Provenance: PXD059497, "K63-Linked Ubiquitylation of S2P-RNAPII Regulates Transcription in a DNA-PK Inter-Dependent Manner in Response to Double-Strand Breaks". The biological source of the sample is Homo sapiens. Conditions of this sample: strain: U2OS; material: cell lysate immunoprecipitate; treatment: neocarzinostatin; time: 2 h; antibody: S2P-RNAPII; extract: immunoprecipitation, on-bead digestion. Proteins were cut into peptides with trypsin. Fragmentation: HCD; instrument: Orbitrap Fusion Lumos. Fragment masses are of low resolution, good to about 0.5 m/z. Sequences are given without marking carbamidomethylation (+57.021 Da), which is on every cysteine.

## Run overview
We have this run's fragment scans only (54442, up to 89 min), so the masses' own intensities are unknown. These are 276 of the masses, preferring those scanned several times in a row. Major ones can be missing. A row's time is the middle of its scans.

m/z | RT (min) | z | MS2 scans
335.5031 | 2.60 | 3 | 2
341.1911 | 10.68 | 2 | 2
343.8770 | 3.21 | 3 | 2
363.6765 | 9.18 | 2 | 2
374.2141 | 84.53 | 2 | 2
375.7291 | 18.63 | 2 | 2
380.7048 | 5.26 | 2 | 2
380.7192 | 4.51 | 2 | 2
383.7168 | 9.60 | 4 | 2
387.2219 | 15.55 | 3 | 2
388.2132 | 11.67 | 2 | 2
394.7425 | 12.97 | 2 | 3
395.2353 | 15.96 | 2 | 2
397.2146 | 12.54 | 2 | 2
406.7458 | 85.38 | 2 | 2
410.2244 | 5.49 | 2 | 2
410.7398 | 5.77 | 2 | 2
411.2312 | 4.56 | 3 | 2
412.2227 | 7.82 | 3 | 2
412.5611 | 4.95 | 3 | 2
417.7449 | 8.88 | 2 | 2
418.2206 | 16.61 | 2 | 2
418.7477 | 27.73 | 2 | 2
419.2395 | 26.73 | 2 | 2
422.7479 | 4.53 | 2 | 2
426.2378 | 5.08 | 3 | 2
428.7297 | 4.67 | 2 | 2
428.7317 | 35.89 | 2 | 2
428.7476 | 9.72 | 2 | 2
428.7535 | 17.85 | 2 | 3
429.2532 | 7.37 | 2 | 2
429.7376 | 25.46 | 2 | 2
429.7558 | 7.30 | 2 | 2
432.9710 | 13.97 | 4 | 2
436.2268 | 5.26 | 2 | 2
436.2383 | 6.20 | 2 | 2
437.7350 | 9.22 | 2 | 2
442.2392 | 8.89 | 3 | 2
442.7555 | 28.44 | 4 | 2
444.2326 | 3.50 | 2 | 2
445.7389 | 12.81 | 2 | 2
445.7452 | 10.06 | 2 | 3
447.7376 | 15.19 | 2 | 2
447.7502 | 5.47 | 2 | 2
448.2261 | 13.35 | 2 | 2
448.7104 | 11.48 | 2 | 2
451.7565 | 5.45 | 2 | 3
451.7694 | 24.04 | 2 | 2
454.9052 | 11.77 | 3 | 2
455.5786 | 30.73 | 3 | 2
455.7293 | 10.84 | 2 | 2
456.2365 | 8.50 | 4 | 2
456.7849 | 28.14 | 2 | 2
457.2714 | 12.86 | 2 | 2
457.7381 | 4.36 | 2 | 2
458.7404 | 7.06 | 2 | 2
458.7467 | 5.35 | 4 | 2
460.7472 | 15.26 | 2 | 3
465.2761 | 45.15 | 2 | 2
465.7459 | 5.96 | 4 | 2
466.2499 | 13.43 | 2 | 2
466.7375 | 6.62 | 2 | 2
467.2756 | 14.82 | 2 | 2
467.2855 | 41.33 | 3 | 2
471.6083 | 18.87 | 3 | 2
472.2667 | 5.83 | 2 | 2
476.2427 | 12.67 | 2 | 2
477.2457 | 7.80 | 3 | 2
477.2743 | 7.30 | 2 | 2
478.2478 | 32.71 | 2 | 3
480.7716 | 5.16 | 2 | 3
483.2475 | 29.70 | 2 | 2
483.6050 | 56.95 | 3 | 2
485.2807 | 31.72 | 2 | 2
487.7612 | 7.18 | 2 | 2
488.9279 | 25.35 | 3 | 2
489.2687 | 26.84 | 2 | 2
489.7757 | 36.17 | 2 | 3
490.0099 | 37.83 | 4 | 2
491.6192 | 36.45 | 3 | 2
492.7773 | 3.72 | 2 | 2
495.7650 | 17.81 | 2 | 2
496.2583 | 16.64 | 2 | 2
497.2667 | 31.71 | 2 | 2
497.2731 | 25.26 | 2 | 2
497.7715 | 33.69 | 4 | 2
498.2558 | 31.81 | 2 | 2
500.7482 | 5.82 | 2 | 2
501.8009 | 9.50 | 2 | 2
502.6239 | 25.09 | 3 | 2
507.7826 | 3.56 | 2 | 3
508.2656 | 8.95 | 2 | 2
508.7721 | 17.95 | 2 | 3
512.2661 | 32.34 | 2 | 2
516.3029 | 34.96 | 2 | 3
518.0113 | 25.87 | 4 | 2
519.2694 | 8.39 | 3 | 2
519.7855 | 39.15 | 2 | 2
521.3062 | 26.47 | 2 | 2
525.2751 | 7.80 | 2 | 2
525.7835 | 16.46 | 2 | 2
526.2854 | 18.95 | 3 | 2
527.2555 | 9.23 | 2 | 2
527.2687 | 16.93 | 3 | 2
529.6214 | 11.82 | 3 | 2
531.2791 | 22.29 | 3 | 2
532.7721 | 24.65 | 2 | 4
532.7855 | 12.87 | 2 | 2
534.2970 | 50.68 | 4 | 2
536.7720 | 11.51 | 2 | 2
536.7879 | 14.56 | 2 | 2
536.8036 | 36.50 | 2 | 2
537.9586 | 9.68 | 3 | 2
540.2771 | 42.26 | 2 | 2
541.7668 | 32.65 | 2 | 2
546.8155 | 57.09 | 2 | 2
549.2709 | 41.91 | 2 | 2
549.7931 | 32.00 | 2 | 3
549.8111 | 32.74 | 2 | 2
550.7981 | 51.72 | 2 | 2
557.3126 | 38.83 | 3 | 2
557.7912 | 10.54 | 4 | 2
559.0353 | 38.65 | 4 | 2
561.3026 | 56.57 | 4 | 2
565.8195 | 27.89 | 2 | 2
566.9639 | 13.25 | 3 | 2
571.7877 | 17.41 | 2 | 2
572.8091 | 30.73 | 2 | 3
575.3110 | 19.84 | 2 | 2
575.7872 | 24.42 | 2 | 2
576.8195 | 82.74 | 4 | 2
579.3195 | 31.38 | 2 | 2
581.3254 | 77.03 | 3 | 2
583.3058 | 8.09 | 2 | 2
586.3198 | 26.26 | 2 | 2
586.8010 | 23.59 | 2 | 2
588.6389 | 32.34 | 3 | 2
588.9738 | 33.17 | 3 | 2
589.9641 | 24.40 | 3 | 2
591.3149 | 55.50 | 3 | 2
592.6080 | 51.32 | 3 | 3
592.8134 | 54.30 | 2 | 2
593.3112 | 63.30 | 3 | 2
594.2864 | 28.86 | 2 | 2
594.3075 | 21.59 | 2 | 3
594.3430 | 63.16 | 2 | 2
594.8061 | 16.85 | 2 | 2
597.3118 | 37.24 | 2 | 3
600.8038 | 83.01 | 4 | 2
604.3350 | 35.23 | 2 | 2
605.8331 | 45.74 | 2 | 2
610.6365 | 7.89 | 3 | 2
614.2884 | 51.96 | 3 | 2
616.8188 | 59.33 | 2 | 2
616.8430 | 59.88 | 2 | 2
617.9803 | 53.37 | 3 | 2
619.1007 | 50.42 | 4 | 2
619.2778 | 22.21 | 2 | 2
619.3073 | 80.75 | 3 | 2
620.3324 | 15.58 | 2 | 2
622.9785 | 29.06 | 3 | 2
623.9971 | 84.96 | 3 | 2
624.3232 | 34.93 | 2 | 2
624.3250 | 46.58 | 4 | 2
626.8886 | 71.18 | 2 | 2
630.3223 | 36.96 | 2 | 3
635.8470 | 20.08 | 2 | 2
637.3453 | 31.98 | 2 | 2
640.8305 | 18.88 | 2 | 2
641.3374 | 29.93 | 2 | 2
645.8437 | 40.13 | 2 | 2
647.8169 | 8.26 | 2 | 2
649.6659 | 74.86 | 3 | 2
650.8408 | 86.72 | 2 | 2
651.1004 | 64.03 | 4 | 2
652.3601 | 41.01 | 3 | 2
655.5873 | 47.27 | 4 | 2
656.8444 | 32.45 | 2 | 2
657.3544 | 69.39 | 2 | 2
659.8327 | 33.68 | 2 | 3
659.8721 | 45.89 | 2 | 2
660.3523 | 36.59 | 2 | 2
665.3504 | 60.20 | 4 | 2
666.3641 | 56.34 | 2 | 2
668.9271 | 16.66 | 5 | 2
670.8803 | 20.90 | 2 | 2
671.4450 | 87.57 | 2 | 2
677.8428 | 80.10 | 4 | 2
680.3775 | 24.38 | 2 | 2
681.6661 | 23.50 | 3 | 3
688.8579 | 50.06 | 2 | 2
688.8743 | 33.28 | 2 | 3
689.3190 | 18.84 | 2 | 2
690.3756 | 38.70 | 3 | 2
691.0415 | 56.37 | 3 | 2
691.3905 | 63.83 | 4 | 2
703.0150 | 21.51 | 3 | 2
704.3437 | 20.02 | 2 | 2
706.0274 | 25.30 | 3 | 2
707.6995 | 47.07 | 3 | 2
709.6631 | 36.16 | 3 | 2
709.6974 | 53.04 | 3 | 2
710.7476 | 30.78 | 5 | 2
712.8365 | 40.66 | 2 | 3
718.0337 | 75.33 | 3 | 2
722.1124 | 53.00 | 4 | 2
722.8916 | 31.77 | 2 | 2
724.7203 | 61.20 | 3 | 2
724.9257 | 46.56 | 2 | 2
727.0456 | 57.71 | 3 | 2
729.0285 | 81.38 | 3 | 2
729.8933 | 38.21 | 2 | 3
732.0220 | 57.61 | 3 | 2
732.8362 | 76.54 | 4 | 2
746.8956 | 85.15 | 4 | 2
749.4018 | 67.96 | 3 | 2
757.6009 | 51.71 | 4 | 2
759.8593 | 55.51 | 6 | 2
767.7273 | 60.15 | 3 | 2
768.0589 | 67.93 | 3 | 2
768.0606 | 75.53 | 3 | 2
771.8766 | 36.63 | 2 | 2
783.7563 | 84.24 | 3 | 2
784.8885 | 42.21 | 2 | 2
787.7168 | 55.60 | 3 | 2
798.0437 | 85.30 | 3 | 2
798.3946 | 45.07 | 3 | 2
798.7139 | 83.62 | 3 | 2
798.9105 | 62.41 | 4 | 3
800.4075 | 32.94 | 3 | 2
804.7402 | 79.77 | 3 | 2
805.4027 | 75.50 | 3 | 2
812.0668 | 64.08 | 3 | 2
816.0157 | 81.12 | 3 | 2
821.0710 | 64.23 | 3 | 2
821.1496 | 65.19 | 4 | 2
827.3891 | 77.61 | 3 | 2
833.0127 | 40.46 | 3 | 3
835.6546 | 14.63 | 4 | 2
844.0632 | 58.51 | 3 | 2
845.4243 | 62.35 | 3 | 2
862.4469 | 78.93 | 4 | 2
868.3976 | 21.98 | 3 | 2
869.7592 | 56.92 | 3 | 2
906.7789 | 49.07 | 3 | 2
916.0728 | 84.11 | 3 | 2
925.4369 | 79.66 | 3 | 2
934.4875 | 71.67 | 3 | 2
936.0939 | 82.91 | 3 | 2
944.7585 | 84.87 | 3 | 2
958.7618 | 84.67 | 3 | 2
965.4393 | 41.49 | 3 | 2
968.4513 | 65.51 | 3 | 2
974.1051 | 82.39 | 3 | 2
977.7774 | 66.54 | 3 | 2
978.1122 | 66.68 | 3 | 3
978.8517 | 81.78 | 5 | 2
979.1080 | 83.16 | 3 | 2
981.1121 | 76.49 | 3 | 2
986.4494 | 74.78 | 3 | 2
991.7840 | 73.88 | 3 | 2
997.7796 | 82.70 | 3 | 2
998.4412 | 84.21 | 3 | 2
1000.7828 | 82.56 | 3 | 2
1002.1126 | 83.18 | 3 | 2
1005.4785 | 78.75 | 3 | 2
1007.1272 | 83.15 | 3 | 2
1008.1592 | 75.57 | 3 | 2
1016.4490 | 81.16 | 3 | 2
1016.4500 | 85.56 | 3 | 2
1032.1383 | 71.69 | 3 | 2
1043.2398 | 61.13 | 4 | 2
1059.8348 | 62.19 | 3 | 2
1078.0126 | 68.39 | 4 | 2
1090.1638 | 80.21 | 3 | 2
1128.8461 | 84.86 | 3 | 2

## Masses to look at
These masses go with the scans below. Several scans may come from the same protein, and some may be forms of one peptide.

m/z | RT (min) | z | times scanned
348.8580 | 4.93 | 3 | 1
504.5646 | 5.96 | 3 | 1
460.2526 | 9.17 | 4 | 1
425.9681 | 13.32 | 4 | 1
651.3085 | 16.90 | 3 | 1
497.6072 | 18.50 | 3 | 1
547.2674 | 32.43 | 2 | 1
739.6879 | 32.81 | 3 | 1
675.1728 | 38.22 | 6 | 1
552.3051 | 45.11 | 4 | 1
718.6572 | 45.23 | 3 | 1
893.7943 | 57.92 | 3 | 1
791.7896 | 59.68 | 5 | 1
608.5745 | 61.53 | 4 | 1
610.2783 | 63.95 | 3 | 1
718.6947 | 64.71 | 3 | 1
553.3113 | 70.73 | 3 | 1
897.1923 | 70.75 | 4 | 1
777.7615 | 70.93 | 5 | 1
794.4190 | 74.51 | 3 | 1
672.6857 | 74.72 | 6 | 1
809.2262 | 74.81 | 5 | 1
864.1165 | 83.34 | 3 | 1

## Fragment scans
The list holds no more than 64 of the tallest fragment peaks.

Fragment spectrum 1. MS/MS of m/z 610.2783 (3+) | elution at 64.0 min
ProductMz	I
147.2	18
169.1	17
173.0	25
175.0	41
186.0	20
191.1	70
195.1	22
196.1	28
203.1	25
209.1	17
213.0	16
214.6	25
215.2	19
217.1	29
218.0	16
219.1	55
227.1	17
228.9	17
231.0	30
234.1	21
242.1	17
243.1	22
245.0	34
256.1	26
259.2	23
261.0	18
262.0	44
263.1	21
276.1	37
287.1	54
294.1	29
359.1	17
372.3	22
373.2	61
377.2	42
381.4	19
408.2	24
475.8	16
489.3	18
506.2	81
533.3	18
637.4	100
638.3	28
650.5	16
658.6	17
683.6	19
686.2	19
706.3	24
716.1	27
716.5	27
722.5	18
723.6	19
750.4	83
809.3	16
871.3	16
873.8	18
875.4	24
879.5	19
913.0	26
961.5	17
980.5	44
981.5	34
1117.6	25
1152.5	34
Sequence: GSCPFQTATELMETTR
Assignment confidence: 0.99
Source protein: ATP-dependent DNA helicase Q5 (RECQL5, O94762)
Assignments:
637.4 → y5
750.4 → y6
506.2 → y4
287.1 → b3-H2O
980.5 → y8
377.2 → y3
175.0 → y1
276.1 → y2
1152.5 → y10
981.5 → y8 isotope
638.3 → y5 isotope
259.2 → y2-NH3
879.5 → y7
489.3 → y4-NH3
475.8 → b9²⁺

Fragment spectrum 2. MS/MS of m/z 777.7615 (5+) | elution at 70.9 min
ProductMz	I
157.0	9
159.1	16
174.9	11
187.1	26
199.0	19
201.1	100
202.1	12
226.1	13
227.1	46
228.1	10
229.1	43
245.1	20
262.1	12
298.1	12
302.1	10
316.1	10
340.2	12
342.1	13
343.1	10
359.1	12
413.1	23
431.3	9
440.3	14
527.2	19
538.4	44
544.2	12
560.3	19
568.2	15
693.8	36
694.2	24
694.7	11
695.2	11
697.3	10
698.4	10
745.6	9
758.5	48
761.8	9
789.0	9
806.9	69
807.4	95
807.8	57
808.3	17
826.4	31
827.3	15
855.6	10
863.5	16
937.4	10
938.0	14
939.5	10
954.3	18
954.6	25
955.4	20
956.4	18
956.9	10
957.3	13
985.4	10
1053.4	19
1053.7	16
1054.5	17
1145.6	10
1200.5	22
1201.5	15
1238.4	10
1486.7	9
Sequence: DLIDNSFNRYTFNEDEGELPEWFVQEEKQHR
Assignment confidence: 0.99
Source protein: pre-rRNA 2'-O-ribose RNA methyltransferase FTSJ3 (FTSJ3, Q8IY81)
Assignments:
201.1 → a2
807.4 → y12²⁺
758.5 → y11²⁺
538.4 → b9²⁺
229.1 → b2
693.8 → y10²⁺
826.4 → y6
954.6 → y7
1200.5 → y9
527.2 → y8²⁺
1053.4 → y8
159.1 → imm(W)
863.5 → y13²⁺
827.3 → y6 isotope
1201.5 → y9 isotope
568.2 → y4
440.3 → y3
342.1 → b3
174.9 → y1
697.3 → y5
956.9 → y15²⁺
1238.4 → b10
937.4 → y7-NH3 or y22³⁺
157.0 → y1-H2O or y2²⁺
1486.7 → b12

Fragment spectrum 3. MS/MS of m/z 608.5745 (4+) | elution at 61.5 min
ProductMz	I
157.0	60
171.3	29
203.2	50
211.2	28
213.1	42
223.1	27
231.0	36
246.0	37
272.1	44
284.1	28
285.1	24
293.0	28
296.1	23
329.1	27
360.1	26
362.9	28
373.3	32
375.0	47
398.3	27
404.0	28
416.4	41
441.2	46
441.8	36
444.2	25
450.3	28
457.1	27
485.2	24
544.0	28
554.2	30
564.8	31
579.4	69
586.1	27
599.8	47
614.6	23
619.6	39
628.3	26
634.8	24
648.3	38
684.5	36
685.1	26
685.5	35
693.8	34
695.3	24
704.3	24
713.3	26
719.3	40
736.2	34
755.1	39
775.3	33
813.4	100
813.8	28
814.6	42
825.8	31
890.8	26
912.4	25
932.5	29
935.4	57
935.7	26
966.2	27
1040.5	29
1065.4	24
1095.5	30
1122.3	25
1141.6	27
Sequence: KVFGFDSFKTPLQESATMAVVK as its M+1 isotope
Assignment confidence: 0.99
Source protein: ATP-dependent DNA helicase Q5 (RECQL5, O94762)
Assignments:
579.4 → b5 or b10²⁺
935.4 → y9
375.0 → b3
416.4 → y4
719.3 → y7
648.3 → y6
246.0 → y2
684.5 → b12²⁺
825.8 → y15²⁺
398.3 → y4-H2O
360.1 → y7²⁺
628.3 → b11²⁺ or y12-H2O²⁺

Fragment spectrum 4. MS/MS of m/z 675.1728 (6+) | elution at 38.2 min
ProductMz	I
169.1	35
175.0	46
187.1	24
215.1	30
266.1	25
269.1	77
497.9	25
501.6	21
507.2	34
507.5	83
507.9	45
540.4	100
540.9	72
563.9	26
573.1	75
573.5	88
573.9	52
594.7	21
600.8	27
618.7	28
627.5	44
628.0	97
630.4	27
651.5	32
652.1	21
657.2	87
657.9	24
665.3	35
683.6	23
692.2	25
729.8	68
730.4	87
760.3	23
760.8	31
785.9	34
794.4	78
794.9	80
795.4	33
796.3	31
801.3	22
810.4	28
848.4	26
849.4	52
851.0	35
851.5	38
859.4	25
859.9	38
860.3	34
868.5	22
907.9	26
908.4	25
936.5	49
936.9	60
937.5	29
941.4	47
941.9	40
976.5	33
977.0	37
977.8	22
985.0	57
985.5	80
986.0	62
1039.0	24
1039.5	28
Sequence: HQGTVTEDKNNASHVVYPVPGNLEEEEWVRPVMKR as its M+1 isotope
Assignment confidence: 0.90
Source protein: SWI/SNF complex subunit SMARCC2 (SMARCC2, Q8TAQ2)
Assignments:
941.4 → y24³⁺ or b17²⁺
175.0 → y1
1039.5 → b19²⁺
600.8 → y9²⁺
630.4 → y5
907.9 → y14²⁺
859.4 → b16²⁺
692.2 → b13²⁺
266.1 → b2
760.3 → b14²⁺
868.5 → b8 or y7-NH3

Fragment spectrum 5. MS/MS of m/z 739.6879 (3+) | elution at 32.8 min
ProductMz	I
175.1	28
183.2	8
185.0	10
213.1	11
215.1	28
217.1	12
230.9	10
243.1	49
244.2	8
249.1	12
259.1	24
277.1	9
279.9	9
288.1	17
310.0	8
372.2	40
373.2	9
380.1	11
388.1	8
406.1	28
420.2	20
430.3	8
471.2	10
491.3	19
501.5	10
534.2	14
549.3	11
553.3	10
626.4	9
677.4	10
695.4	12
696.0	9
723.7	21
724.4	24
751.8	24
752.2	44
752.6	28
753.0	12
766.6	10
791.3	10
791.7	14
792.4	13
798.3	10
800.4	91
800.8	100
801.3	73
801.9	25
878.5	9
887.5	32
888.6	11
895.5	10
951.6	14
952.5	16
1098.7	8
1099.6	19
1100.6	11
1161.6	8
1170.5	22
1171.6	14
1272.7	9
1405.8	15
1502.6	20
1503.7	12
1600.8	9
Sequence: IEEFVPPDENCPLKEASSR
Assignment confidence: 0.99
Source protein: ATP-dependent DNA helicase Q5 (RECQL5, O94762)
Assignments:
800.8 → y14²⁺
243.1 → b2
752.2 → y13²⁺
372.2 → b3
887.5 → y8
215.1 → a2
175.1 → y1
1170.5 → b10
1502.6 → y13
420.2 → y4
491.3 → a4
534.2 → y14³⁺
1171.6 → b10 isotope
1503.7 → y13 isotope
888.6 → y8 isotope
549.3 → y5
677.4 → y6
373.2 → b3 isotope
388.1 → y10³⁺
1161.6 → y10
310.0 → b5²⁺

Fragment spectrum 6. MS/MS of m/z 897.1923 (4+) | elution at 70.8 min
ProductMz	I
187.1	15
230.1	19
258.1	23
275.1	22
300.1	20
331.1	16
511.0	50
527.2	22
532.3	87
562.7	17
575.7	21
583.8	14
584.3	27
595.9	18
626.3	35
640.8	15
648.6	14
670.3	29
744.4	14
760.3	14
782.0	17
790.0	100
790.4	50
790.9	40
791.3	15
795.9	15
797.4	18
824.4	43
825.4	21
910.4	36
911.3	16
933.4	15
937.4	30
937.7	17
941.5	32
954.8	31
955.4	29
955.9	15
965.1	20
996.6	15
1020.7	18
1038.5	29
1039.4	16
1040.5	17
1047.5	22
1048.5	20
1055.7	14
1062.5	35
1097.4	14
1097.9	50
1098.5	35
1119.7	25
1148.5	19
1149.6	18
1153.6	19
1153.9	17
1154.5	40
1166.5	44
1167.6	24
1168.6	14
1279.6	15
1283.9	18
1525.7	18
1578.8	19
Sequence: ITHEVDELTQIIADVSQDPTLPRTEDHPCQK
Assignment confidence: 0.90
Source protein: DNA-directed RNA polymerase II subunit RPB9 (POLR2I, P36954)
Assignments:
790.0 → b14²⁺ or y13²⁺
532.3 → y4
1097.9 → y19²⁺
1166.5 → b10
824.4 → b7
1154.5 → y20²⁺
954.8 → y16²⁺
937.4 → b8
670.3 → y17³⁺
1038.5 → b9
584.3 → b10²⁺
1167.6 → b10 isotope
258.1 → y2-NH3
275.1 → y2
825.4 → b7 isotope
1148.5 → b10-H2O
1578.8 → y13 or b14
1149.6 → b10-H2O isotope
1039.4 → b9 isotope
1279.6 → b11
187.1 → a2
640.8 → b11²⁺

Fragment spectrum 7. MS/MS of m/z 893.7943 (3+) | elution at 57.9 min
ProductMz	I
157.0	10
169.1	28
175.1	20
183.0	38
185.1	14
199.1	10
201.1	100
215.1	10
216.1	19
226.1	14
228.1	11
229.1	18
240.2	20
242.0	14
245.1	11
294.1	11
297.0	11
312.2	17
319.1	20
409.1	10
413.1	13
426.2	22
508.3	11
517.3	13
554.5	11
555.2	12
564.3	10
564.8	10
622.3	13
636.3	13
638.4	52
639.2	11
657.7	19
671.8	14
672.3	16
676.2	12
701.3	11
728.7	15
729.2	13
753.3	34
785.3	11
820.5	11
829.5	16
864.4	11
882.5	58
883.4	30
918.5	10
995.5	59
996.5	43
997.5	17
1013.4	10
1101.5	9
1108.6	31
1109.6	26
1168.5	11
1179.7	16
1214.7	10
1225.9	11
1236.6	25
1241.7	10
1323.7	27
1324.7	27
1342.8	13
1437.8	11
Sequence: EVPAKEKPSFELSGALLEDTNTFR as its M+1 isotope
Assignment confidence: 0.99
Source protein: Smad nuclear-interacting protein 1 (SNIP1, Q8TAD8)
Assignments:
201.1 → a2
995.5 → y8
882.5 → y7
638.4 → y5
996.5 → y8 isotope
753.3 → y6
1108.6 → y9
883.4 → y7 isotope
1324.7 → y12 isotope
1323.7 → y12
1109.6 → y9 isotope
1236.6 → y11
175.1 → y1
229.1 → b2
1179.7 → y10
636.3 → b6-H2O
864.4 → y7-H2O
639.2 → y5 isotope
508.3 → b5-NH3
1225.9 → y22²⁺
1013.4 → y18²⁺
1214.7 → a11

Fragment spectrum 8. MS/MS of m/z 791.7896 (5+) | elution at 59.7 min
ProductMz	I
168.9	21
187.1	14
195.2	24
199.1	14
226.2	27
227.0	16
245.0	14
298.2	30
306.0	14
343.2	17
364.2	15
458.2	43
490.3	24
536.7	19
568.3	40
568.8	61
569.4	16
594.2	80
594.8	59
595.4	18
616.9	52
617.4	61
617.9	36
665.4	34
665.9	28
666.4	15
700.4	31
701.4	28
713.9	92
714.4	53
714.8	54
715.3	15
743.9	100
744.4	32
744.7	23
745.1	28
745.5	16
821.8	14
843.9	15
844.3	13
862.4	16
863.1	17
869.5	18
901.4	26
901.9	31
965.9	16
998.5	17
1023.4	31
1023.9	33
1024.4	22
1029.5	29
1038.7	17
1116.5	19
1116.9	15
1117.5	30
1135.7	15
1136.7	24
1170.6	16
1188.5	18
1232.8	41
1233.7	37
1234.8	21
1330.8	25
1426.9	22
Sequence: RADDFPVRDDPSDVTDEDEGPAEPPPPPKLPLPAFR
Assignment confidence: 0.99
Source protein: Rab-like protein 6 (RABL6, Q3YEC7)
Assignments:
743.9 → b13²⁺
713.9 → y13²⁺
594.2 → b10²⁺
616.9 → y11²⁺
458.2 → b4
1232.8 → y11
568.3 → y10²⁺
1233.7 → y11 isotope
665.4 → y12²⁺
1023.9 → b18²⁺
901.9 → b16²⁺
700.4 → y6
1117.5 → y31³⁺ or y10-H2O
490.3 → y4
1426.9 → y13
536.7 → b9²⁺
1116.5 → b20²⁺
1188.5 → b33³⁺
343.2 → b3
1038.7 → y9
862.4 → y24³⁺ or y16²⁺
965.9 → b17²⁺
1170.6 → b10-NH3
1135.7 → y10
843.9 → b15²⁺ or b23³⁺

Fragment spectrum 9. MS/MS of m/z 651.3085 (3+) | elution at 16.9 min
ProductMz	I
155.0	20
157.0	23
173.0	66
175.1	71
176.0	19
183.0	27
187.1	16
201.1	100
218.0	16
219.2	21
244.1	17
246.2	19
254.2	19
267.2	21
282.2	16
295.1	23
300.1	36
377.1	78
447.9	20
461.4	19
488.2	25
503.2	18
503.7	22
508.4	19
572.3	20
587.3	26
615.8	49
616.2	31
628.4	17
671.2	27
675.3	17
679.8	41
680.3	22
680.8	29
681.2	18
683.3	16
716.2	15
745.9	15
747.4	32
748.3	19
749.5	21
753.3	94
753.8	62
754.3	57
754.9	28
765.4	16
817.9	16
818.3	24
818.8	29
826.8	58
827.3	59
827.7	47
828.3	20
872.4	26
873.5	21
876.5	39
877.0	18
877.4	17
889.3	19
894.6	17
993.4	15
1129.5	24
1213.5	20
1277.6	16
Sequence: EAVFFQSHSARAEDAMR
Assignment confidence: 0.99
Source protein: DNA-directed RNA polymerase II subunit RPB9 (POLR2I, P36954)
Assignments:
201.1 → b2
753.3 → y13²⁺
377.1 → y3
175.1 → y1
173.0 → a2
827.3 → y14²⁺
615.8 → y11²⁺
679.8 → y12²⁺
876.5 → y15²⁺
300.1 → b3
183.0 → b2-H2O
503.7 → y9²⁺
572.3 → y10²⁺
508.4 → b9-H2O²⁺
889.3 → b16²⁺
675.3 → y6-NH3
282.2 → b3-H2O

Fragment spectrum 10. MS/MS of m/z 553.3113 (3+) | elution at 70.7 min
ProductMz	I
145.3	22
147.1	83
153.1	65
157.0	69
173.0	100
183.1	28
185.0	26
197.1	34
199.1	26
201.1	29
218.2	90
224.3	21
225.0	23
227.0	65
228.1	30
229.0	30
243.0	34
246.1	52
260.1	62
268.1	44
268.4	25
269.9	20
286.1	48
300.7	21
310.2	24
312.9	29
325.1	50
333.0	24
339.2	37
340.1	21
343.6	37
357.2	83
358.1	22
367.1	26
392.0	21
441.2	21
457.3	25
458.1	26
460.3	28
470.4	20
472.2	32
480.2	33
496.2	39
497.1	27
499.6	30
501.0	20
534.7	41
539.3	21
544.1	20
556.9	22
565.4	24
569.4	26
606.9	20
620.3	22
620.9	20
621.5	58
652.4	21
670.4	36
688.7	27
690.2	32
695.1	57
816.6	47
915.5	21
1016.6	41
Sequence: DGPMQITVKDLLTVK
Assignment confidence: 0.99
Source protein: Proline-rich protein 11 (PRR11, Q96HE9)
Assignments:
173.0 → b2
147.1 → y1
695.1 → y12²⁺
246.1 → y2
816.6 → y7
1016.6 → y9
496.2 → y13³⁺
460.3 → y4
565.4 → y10²⁺
620.3 → y11-H2O²⁺
915.5 → y8
269.9 → b3

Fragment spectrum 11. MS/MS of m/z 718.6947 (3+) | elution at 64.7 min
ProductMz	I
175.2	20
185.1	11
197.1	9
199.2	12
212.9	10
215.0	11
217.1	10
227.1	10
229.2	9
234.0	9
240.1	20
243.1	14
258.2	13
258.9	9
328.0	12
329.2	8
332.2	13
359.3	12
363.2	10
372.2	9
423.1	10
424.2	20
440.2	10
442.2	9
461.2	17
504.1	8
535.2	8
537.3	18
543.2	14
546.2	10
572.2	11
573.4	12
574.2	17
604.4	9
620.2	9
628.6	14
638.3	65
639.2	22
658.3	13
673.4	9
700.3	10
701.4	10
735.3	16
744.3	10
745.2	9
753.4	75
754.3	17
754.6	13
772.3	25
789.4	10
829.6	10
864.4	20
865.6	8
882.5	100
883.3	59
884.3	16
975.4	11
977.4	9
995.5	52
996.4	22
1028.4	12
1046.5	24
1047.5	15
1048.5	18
Sequence: EKPSFELSGALLEDTNTFR
Assignment confidence: 0.99
Source protein: Smad nuclear-interacting protein 1 (SNIP1, Q8TAD8)
Assignments:
882.5 → y7
753.4 → y6
638.3 → y5
883.3 → y7 isotope
995.5 → y8
1046.5 → b10
639.2 → y5 isotope
996.4 → y8 isotope
864.4 → y7-H2O
240.1 → b2-H2O
175.2 → y1
537.3 → y4
754.3 → y6 isotope
1047.5 → b10 isotope
258.2 → b2
975.4 → b9
442.2 → b4
865.6 → y7-H2O isotope

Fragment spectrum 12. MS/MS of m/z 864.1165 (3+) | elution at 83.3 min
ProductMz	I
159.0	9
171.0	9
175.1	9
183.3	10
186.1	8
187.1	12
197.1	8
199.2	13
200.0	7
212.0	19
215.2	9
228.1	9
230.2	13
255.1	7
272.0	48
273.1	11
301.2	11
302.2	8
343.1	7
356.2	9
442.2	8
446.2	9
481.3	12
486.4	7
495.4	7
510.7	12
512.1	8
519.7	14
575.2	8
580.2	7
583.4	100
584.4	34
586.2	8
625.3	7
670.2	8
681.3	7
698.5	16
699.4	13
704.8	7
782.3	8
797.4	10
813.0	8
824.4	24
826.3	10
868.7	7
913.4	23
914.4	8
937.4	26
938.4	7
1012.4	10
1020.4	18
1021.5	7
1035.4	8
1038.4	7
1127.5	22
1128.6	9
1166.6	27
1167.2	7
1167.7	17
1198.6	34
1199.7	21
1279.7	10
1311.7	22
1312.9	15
Compared with scan 6, the neutral mass is about 995.41 Da lighter. Shared peaks include that scan's b7, b8, b9, b10 and b11.
Sequence: ITHEVDELTQIIADVSQDPTLPR
Assignment confidence: 0.99
Source protein: DNA-directed RNA polymerase II subunit RPB9 (POLR2I, P36954)
Assignments:
583.4 → y5
272.0 → y2
1198.6 → y11
584.4 → y5 isotope
1166.6 → b10
937.4 → b8
824.4 → b7
913.4 → y8
1311.7 → y12
1127.5 → y10
1199.7 → y11 isotope
1020.4 → b9-H2O
698.5 → y6
1312.9 → y12 isotope
519.7 → b9²⁺
187.1 → a2
481.3 → b4
826.3 → y7
1012.4 → y9
1279.7 → b11
1128.6 → y10 isotope
175.1 → y1
215.2 → b2
197.1 → b2-H2O
914.4 → y8 isotope
255.1 → y2-NH3
1038.4 → b9
486.4 → y4
580.2 → b5
938.4 → b8 isotope
681.3 → y6-NH3
1021.5 → b9-H2O isotope

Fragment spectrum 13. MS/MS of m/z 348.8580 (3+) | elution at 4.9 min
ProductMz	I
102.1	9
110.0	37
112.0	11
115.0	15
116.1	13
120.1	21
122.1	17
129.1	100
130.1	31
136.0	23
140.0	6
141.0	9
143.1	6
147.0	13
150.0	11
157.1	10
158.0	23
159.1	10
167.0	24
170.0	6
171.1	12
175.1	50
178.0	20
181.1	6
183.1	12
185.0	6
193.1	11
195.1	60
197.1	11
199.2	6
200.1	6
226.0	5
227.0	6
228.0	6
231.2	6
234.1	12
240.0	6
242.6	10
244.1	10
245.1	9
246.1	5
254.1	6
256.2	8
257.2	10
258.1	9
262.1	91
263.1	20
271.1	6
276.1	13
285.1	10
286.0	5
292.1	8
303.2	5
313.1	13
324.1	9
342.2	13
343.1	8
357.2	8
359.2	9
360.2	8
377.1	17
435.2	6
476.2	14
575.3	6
Sequence: GHFKVVDSR
Assignment confidence: 0.99
Source protein: pre-rRNA 2'-O-ribose RNA methyltransferase FTSJ3 (FTSJ3, Q8IY81)
Assignments:
262.1 → y2
195.1 → b2
175.1 → y1
110.0 → imm(H)
167.0 → a2
120.1 → imm(F)
377.1 → y3
476.2 → y4
342.2 → b3
157.1 → y1-H2O
285.1 → b5²⁺
244.1 → y2-H2O
575.3 → y5

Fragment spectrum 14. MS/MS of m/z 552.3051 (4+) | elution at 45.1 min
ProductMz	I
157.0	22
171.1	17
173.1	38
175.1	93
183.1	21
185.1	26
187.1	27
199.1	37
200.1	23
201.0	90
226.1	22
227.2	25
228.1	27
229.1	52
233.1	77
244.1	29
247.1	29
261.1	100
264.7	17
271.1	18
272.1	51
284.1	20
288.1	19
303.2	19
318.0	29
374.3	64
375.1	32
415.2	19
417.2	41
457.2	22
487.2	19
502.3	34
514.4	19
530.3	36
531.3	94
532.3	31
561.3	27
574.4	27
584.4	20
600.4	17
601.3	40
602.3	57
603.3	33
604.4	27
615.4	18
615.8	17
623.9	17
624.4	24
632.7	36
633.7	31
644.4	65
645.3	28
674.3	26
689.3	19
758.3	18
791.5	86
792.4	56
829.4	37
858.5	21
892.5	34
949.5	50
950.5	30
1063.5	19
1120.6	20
Sequence: VKPYIIDLGSGNGTFLNNKR
Assignment confidence: 0.99
Source protein: Smad nuclear-interacting protein 1 (SNIP1, Q8TAD8)
Assignments:
531.3 → y4
175.1 → y1
791.5 → y6
644.4 → y5
374.3 → y10³⁺
792.4 → y6 isotope
949.5 → y8
417.2 → y3
601.3 → b5
829.4 → b7
632.7 → y12²⁺
892.5 → y7
532.3 → y4 isotope
950.5 → y8 isotope
645.3 → y5 isotope
561.3 → y10²⁺
228.1 → b2
1120.6 → y10
689.3 → y13²⁺
1063.5 → y9
303.2 → y2
415.2 → b7²⁺
623.9 → y12-H2O²⁺

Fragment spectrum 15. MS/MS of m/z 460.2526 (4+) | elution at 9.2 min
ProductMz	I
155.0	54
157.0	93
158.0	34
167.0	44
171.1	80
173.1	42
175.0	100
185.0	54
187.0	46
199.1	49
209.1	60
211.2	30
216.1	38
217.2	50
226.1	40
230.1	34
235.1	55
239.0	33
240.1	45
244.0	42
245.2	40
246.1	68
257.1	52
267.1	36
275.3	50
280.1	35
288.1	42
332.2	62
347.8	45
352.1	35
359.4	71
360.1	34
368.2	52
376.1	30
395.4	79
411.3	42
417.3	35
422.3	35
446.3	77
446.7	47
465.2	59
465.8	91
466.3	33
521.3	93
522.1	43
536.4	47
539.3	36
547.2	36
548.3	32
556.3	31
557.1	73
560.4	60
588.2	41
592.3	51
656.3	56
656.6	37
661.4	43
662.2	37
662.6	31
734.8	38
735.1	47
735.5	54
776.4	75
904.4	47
Sequence: QQLLATAAHKDSQSIAR
Assignment confidence: 0.99
Source protein: ATP-dependent DNA helicase Q5 (RECQL5, O94762)
Assignments:
175.0 → y1
521.3 → y9²⁺
446.3 → y4
776.4 → y7
557.1 → y10²⁺
246.1 → y2
257.1 → b2
592.3 → y11²⁺
735.1 → y14²⁺
904.4 → y8
661.4 → y6

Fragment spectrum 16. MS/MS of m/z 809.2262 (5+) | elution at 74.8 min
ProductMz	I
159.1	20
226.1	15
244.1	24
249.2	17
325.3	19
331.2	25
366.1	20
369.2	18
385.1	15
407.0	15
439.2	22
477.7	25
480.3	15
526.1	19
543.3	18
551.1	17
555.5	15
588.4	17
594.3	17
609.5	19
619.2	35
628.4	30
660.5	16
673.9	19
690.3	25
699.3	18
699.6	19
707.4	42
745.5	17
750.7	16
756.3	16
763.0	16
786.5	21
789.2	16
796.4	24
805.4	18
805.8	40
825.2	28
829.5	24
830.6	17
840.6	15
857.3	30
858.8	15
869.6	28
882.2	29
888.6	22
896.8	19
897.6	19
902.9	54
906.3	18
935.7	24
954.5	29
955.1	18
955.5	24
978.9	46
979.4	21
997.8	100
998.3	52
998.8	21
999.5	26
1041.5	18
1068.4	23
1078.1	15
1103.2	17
Sequence: DIHLDLPSNNNLVSKDTEEPLPVKESDQTLAALLSPK as its M+1 isotope
Assignment confidence: 0.85
Source protein: Protein SON (SON, P18583)
Assignments:
707.4 → b6
805.8 → precursor-H2O⁵⁺
628.4 → y6
331.2 → y3
244.1 → y2
888.6 → b16²⁺
786.5 → b7-H2O
366.1 → b3
699.6 → y7
1041.5 → y10
594.3 → b5
756.3 → y21³⁺
226.1 → y2-H2O
407.0 → y8²⁺

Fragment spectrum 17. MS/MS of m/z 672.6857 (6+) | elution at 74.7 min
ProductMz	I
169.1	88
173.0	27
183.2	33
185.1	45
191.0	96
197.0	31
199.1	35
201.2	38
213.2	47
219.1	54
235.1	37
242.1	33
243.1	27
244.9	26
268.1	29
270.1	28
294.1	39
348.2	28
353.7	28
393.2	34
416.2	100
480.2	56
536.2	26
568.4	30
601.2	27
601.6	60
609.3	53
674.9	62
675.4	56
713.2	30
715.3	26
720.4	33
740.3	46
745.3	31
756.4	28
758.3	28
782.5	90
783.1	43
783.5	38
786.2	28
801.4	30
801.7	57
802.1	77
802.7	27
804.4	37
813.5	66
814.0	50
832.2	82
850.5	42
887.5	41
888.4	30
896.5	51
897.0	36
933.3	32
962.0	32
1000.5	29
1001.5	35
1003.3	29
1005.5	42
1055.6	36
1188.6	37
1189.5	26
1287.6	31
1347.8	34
Sequence: AFGPSETNESPAVVLEPPVVSMEVSEPHILETLKPATK as its M+1 isotope
Assignment confidence: 0.90
Source protein: Protein SON (SON, P18583)
Assignments:
416.2 → y4
191.0 → a2
801.7 → y22³⁺
219.1 → b2
887.5 → y8
804.4 → b8
1188.6 → b12
1347.8 → y12
962.0 → b19²⁺ or y17²⁺
933.3 → b9
1287.6 → b13
888.4 → y8 isotope
1000.5 → y9
1003.3 → b10-NH3
786.2 → b8-H2O
758.3 → y7
1189.5 → b12 isotope

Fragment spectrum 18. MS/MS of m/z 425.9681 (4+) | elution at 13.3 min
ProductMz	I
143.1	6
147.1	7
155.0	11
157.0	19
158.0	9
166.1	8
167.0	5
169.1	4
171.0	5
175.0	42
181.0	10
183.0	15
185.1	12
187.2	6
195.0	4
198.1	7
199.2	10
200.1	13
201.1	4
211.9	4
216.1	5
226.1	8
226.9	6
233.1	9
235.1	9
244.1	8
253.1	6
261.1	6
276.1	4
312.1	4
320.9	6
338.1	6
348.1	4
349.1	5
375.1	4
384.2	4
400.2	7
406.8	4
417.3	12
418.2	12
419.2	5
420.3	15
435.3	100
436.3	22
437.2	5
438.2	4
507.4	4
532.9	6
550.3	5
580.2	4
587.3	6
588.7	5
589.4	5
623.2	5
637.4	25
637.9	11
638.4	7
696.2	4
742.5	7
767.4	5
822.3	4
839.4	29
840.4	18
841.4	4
Sequence: LAQDPYRLGHDPYR
Assignment confidence: 0.99
Source protein: Protein SON (SON, P18583)
Assignments:
435.3 → y3
175.0 → y1
637.4 → y10²⁺
436.3 → y3 isotope
157.0 → a2 or y1-H2O
420.3 → y7-H2O²⁺
185.1 → b2
338.1 → y2
550.3 → y4
588.7 → y9²⁺

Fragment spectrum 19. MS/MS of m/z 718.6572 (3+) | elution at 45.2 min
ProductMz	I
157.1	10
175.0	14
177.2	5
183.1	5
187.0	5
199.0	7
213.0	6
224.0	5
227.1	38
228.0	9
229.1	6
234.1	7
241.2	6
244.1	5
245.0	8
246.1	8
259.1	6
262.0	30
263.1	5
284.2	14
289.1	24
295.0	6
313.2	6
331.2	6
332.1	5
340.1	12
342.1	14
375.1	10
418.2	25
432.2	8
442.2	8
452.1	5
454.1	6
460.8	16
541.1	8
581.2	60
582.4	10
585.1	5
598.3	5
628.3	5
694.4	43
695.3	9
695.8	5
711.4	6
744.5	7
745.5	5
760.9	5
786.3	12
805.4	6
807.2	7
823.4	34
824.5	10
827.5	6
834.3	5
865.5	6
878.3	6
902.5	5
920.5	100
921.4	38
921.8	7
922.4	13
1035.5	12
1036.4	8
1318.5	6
Sequence: TCIGPSQGNGFDPELYEGGR
Assignment confidence: 0.99
Source protein: ATP-dependent DNA helicase Q5 (RECQL5, O94762)
Assignments:
920.5 → y8
581.2 → y5
694.4 → y6
921.4 → y8 isotope
823.4 → y7
262.0 → b2
418.2 → y4
289.1 → y3
460.8 → y8²⁺
175.0 → y1
1035.5 → y9
582.4 → y5 isotope
824.5 → y7 isotope
375.1 → b3
157.1 → y1-H2O
695.3 → y6 isotope
1036.4 → y9 isotope
432.2 → b4
234.1 → a2
805.4 → y7-H2O
902.5 → y8-H2O
598.3 → b6-H2O
244.1 → b2-H2O
760.9 → y14-H2O²⁺

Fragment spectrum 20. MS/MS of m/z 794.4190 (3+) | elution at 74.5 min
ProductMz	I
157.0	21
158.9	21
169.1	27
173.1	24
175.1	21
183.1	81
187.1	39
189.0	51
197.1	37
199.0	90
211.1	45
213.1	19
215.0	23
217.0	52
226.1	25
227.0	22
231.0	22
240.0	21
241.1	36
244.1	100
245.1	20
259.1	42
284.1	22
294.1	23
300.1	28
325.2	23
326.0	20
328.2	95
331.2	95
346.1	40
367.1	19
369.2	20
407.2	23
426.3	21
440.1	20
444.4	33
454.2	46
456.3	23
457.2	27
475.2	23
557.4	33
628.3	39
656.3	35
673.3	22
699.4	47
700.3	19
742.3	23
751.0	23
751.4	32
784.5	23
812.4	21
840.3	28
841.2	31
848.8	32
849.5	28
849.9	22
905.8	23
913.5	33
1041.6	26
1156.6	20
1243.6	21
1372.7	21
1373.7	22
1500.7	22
Sequence: DTEEPLPVKESDQTLAALLSPK
Assignment confidence: 0.99
Source protein: Protein SON (SON, P18583)
Assignments:
244.1 → y2
328.2 → b3-H2O
331.2 → y3
199.0 → b2-H2O
217.0 → b2
189.0 → a2
699.4 → y7
346.1 → b3
628.3 → y6
557.4 → y5
444.4 → y4
913.5 → y9
751.4 → y14²⁺
848.8 → y16²⁺
457.2 → b4-H2O or y9²⁺
1041.6 → y10
226.1 → y2-H2O
475.2 → b4
905.8 → y17²⁺
1373.7 → y13 isotope
1500.7 → y14
1372.7 → y13
812.4 → y8
1243.6 → y12
426.3 → y4-H2O
1156.6 → y11
700.3 → y7 isotope

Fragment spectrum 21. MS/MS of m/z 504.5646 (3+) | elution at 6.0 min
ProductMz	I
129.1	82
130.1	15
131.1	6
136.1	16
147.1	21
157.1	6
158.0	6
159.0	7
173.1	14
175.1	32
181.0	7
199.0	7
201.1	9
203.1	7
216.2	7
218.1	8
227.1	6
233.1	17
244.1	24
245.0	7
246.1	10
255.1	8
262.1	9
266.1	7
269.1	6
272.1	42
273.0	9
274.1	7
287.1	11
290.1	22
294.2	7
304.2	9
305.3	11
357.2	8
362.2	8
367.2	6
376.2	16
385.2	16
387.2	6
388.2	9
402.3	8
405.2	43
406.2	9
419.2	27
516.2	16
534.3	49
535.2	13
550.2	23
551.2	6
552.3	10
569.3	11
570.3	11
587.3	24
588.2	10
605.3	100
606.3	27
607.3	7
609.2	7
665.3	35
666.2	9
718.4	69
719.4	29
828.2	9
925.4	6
Sequence: ASKDGQPYDMGGSAK
Assignment confidence: 0.99
Source protein: ATP-dependent DNA helicase Q5 (RECQL5, O94762)
Assignments:
129.1 → y1-H2O
665.3 → y7
419.2 → y5
587.3 → b6
550.2 → y6
147.1 → y1
385.2 → b4-NH3
136.1 → imm(Y)
305.3 → y3
570.3 → b6-NH3
569.3 → b6-H2O
287.1 → b3
588.2 → b6 isotope
666.2 → y7 isotope
828.2 → y8
218.1 → y2
362.2 → y4
159.0 → b2
294.2 → b6²⁺
551.2 → y6 isotope
925.4 → y9

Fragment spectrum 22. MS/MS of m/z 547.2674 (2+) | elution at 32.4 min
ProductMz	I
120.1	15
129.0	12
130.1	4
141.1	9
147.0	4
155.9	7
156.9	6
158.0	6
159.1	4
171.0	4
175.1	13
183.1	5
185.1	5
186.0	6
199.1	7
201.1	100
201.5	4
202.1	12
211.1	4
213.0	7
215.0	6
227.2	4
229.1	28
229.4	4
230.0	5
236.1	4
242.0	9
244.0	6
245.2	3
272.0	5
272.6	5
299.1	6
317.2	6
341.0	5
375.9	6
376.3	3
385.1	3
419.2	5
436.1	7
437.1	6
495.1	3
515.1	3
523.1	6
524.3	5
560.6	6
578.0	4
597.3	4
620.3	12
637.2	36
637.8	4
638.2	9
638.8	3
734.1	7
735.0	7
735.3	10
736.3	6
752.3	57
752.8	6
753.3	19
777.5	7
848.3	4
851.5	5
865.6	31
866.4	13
Sequence: DLIDNSFNR
Assignment confidence: 0.99
Source protein: pre-rRNA 2'-O-ribose RNA methyltransferase FTSJ3 (FTSJ3, Q8IY81)
Assignments:
201.1 → a2
752.3 → y6
637.2 → y5
865.6 → y7
229.1 → b2
120.1 → imm(F)
866.4 → y7 isotope
175.1 → y1
620.3 → y5-NH3
735.3 → y6-NH3
436.1 → y3
158.0 → y1-NH3
419.2 → y3-NH3
211.1 → b2-H2O
848.3 → y7-NH3

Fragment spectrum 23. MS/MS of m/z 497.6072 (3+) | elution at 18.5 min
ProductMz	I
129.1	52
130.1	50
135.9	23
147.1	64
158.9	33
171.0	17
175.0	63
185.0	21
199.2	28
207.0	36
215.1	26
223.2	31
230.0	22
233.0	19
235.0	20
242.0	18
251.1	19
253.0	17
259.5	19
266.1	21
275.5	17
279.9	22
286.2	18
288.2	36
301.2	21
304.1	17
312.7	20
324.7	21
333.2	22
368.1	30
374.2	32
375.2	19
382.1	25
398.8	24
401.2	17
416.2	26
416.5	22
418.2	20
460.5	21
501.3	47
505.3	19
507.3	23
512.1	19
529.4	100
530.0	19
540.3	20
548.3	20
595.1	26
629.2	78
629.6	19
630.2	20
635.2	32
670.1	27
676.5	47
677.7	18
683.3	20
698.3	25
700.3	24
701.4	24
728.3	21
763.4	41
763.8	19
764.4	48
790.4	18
Sequence: NDRDQVSFLIRK
Assignment confidence: 0.99
Source protein: ATP-dependent DNA helicase Q5 (RECQL5, O94762)
Assignments:
529.4 → y4
629.2 → b5
147.1 → y1
129.1 → y1-H2O
501.3 → b4
676.5 → y5
763.4 → y6
288.2 → y7³⁺
416.2 → y3
382.1 → y6²⁺
230.0 → b2
728.3 → b6
251.1 → b4²⁺

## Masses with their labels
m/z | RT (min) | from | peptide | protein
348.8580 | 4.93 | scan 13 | GHFKVVDSR | FTSJ3
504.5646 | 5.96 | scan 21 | ASKDGQPYDMGGSAK | RECQL5
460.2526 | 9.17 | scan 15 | QQLLATAAHKDSQSIAR | RECQL5
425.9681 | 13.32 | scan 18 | LAQDPYRLGHDPYR | SON
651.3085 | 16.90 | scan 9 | EAVFFQSHSARAEDAMR | POLR2I
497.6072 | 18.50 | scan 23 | NDRDQVSFLIRK | RECQL5
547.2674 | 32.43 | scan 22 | DLIDNSFNR | FTSJ3
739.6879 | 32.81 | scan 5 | IEEFVPPDENCPLKEASSR | RECQL5
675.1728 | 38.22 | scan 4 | HQGTVTEDKNNASHVVYPVPGNLEEEEWVRPVMKR as its M+1 isotope | SMARCC2
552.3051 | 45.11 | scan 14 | VKPYIIDLGSGNGTFLNNKR | SNIP1
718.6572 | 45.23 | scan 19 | TCIGPSQGNGFDPELYEGGR | RECQL5
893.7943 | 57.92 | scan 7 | EVPAKEKPSFELSGALLEDTNTFR as its M+1 isotope | SNIP1
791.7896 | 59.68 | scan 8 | RADDFPVRDDPSDVTDEDEGPAEPPPPPKLPLPAFR | RABL6
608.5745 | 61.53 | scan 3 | KVFGFDSFKTPLQESATMAVVK as its M+1 isotope | RECQL5
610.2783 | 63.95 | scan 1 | GSCPFQTATELMETTR | RECQL5
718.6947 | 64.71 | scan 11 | EKPSFELSGALLEDTNTFR | SNIP1
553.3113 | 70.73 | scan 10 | DGPMQITVKDLLTVK | PRR11
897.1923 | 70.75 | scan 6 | ITHEVDELTQIIADVSQDPTLPRTEDHPCQK | POLR2I
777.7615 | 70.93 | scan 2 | DLIDNSFNRYTFNEDEGELPEWFVQEEKQHR | FTSJ3
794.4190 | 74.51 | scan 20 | DTEEPLPVKESDQTLAALLSPK | SON
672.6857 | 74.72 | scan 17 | AFGPSETNESPAVVLEPPVVSMEVSEPHILETLKPATK as its M+1 isotope | SON
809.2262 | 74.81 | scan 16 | DIHLDLPSNNNLVSKDTEEPLPVKESDQTLAALLSPK as its M+1 isotope | SON
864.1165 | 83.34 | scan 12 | ITHEVDELTQIIADVSQDPTLPR | POLR2I

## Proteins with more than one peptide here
- Scans 1, 3, 5, 15, 19, 21 and 23: 7 peptides of ATP-dependent DNA helicase Q5 (RECQL5, O94762). These scans cover residues 22-43, 366-377, 456-475, 522-540, 611-625, 662-677 and 750-766 of its 991 residues.
- Scans 2, 13 and 22: 3 peptides of pre-rRNA 2'-O-ribose RNA methyltransferase FTSJ3 (FTSJ3, Q8IY81). These scans cover residues 683-713 and 819-827 of its 847 residues.
- Scans 6, 9 and 12: 3 peptides of DNA-directed RNA polymerase II subunit RPB9 (POLR2I, P36954). These scans cover residues 58-88 and 93-109 of its 125 residues.
- Scans 7, 11 and 14: 3 peptides of Smad nuclear-interacting protein 1 (SNIP1, Q8TAD8). These scans cover residues 217-240 and 324-343 of its 396 residues.
- Scans 16, 17, 18 and 20: 4 peptides of Protein SON (SON, P18583). These scans cover residues 173-210, 923-936 and 1663-1699 of its 2426 residues.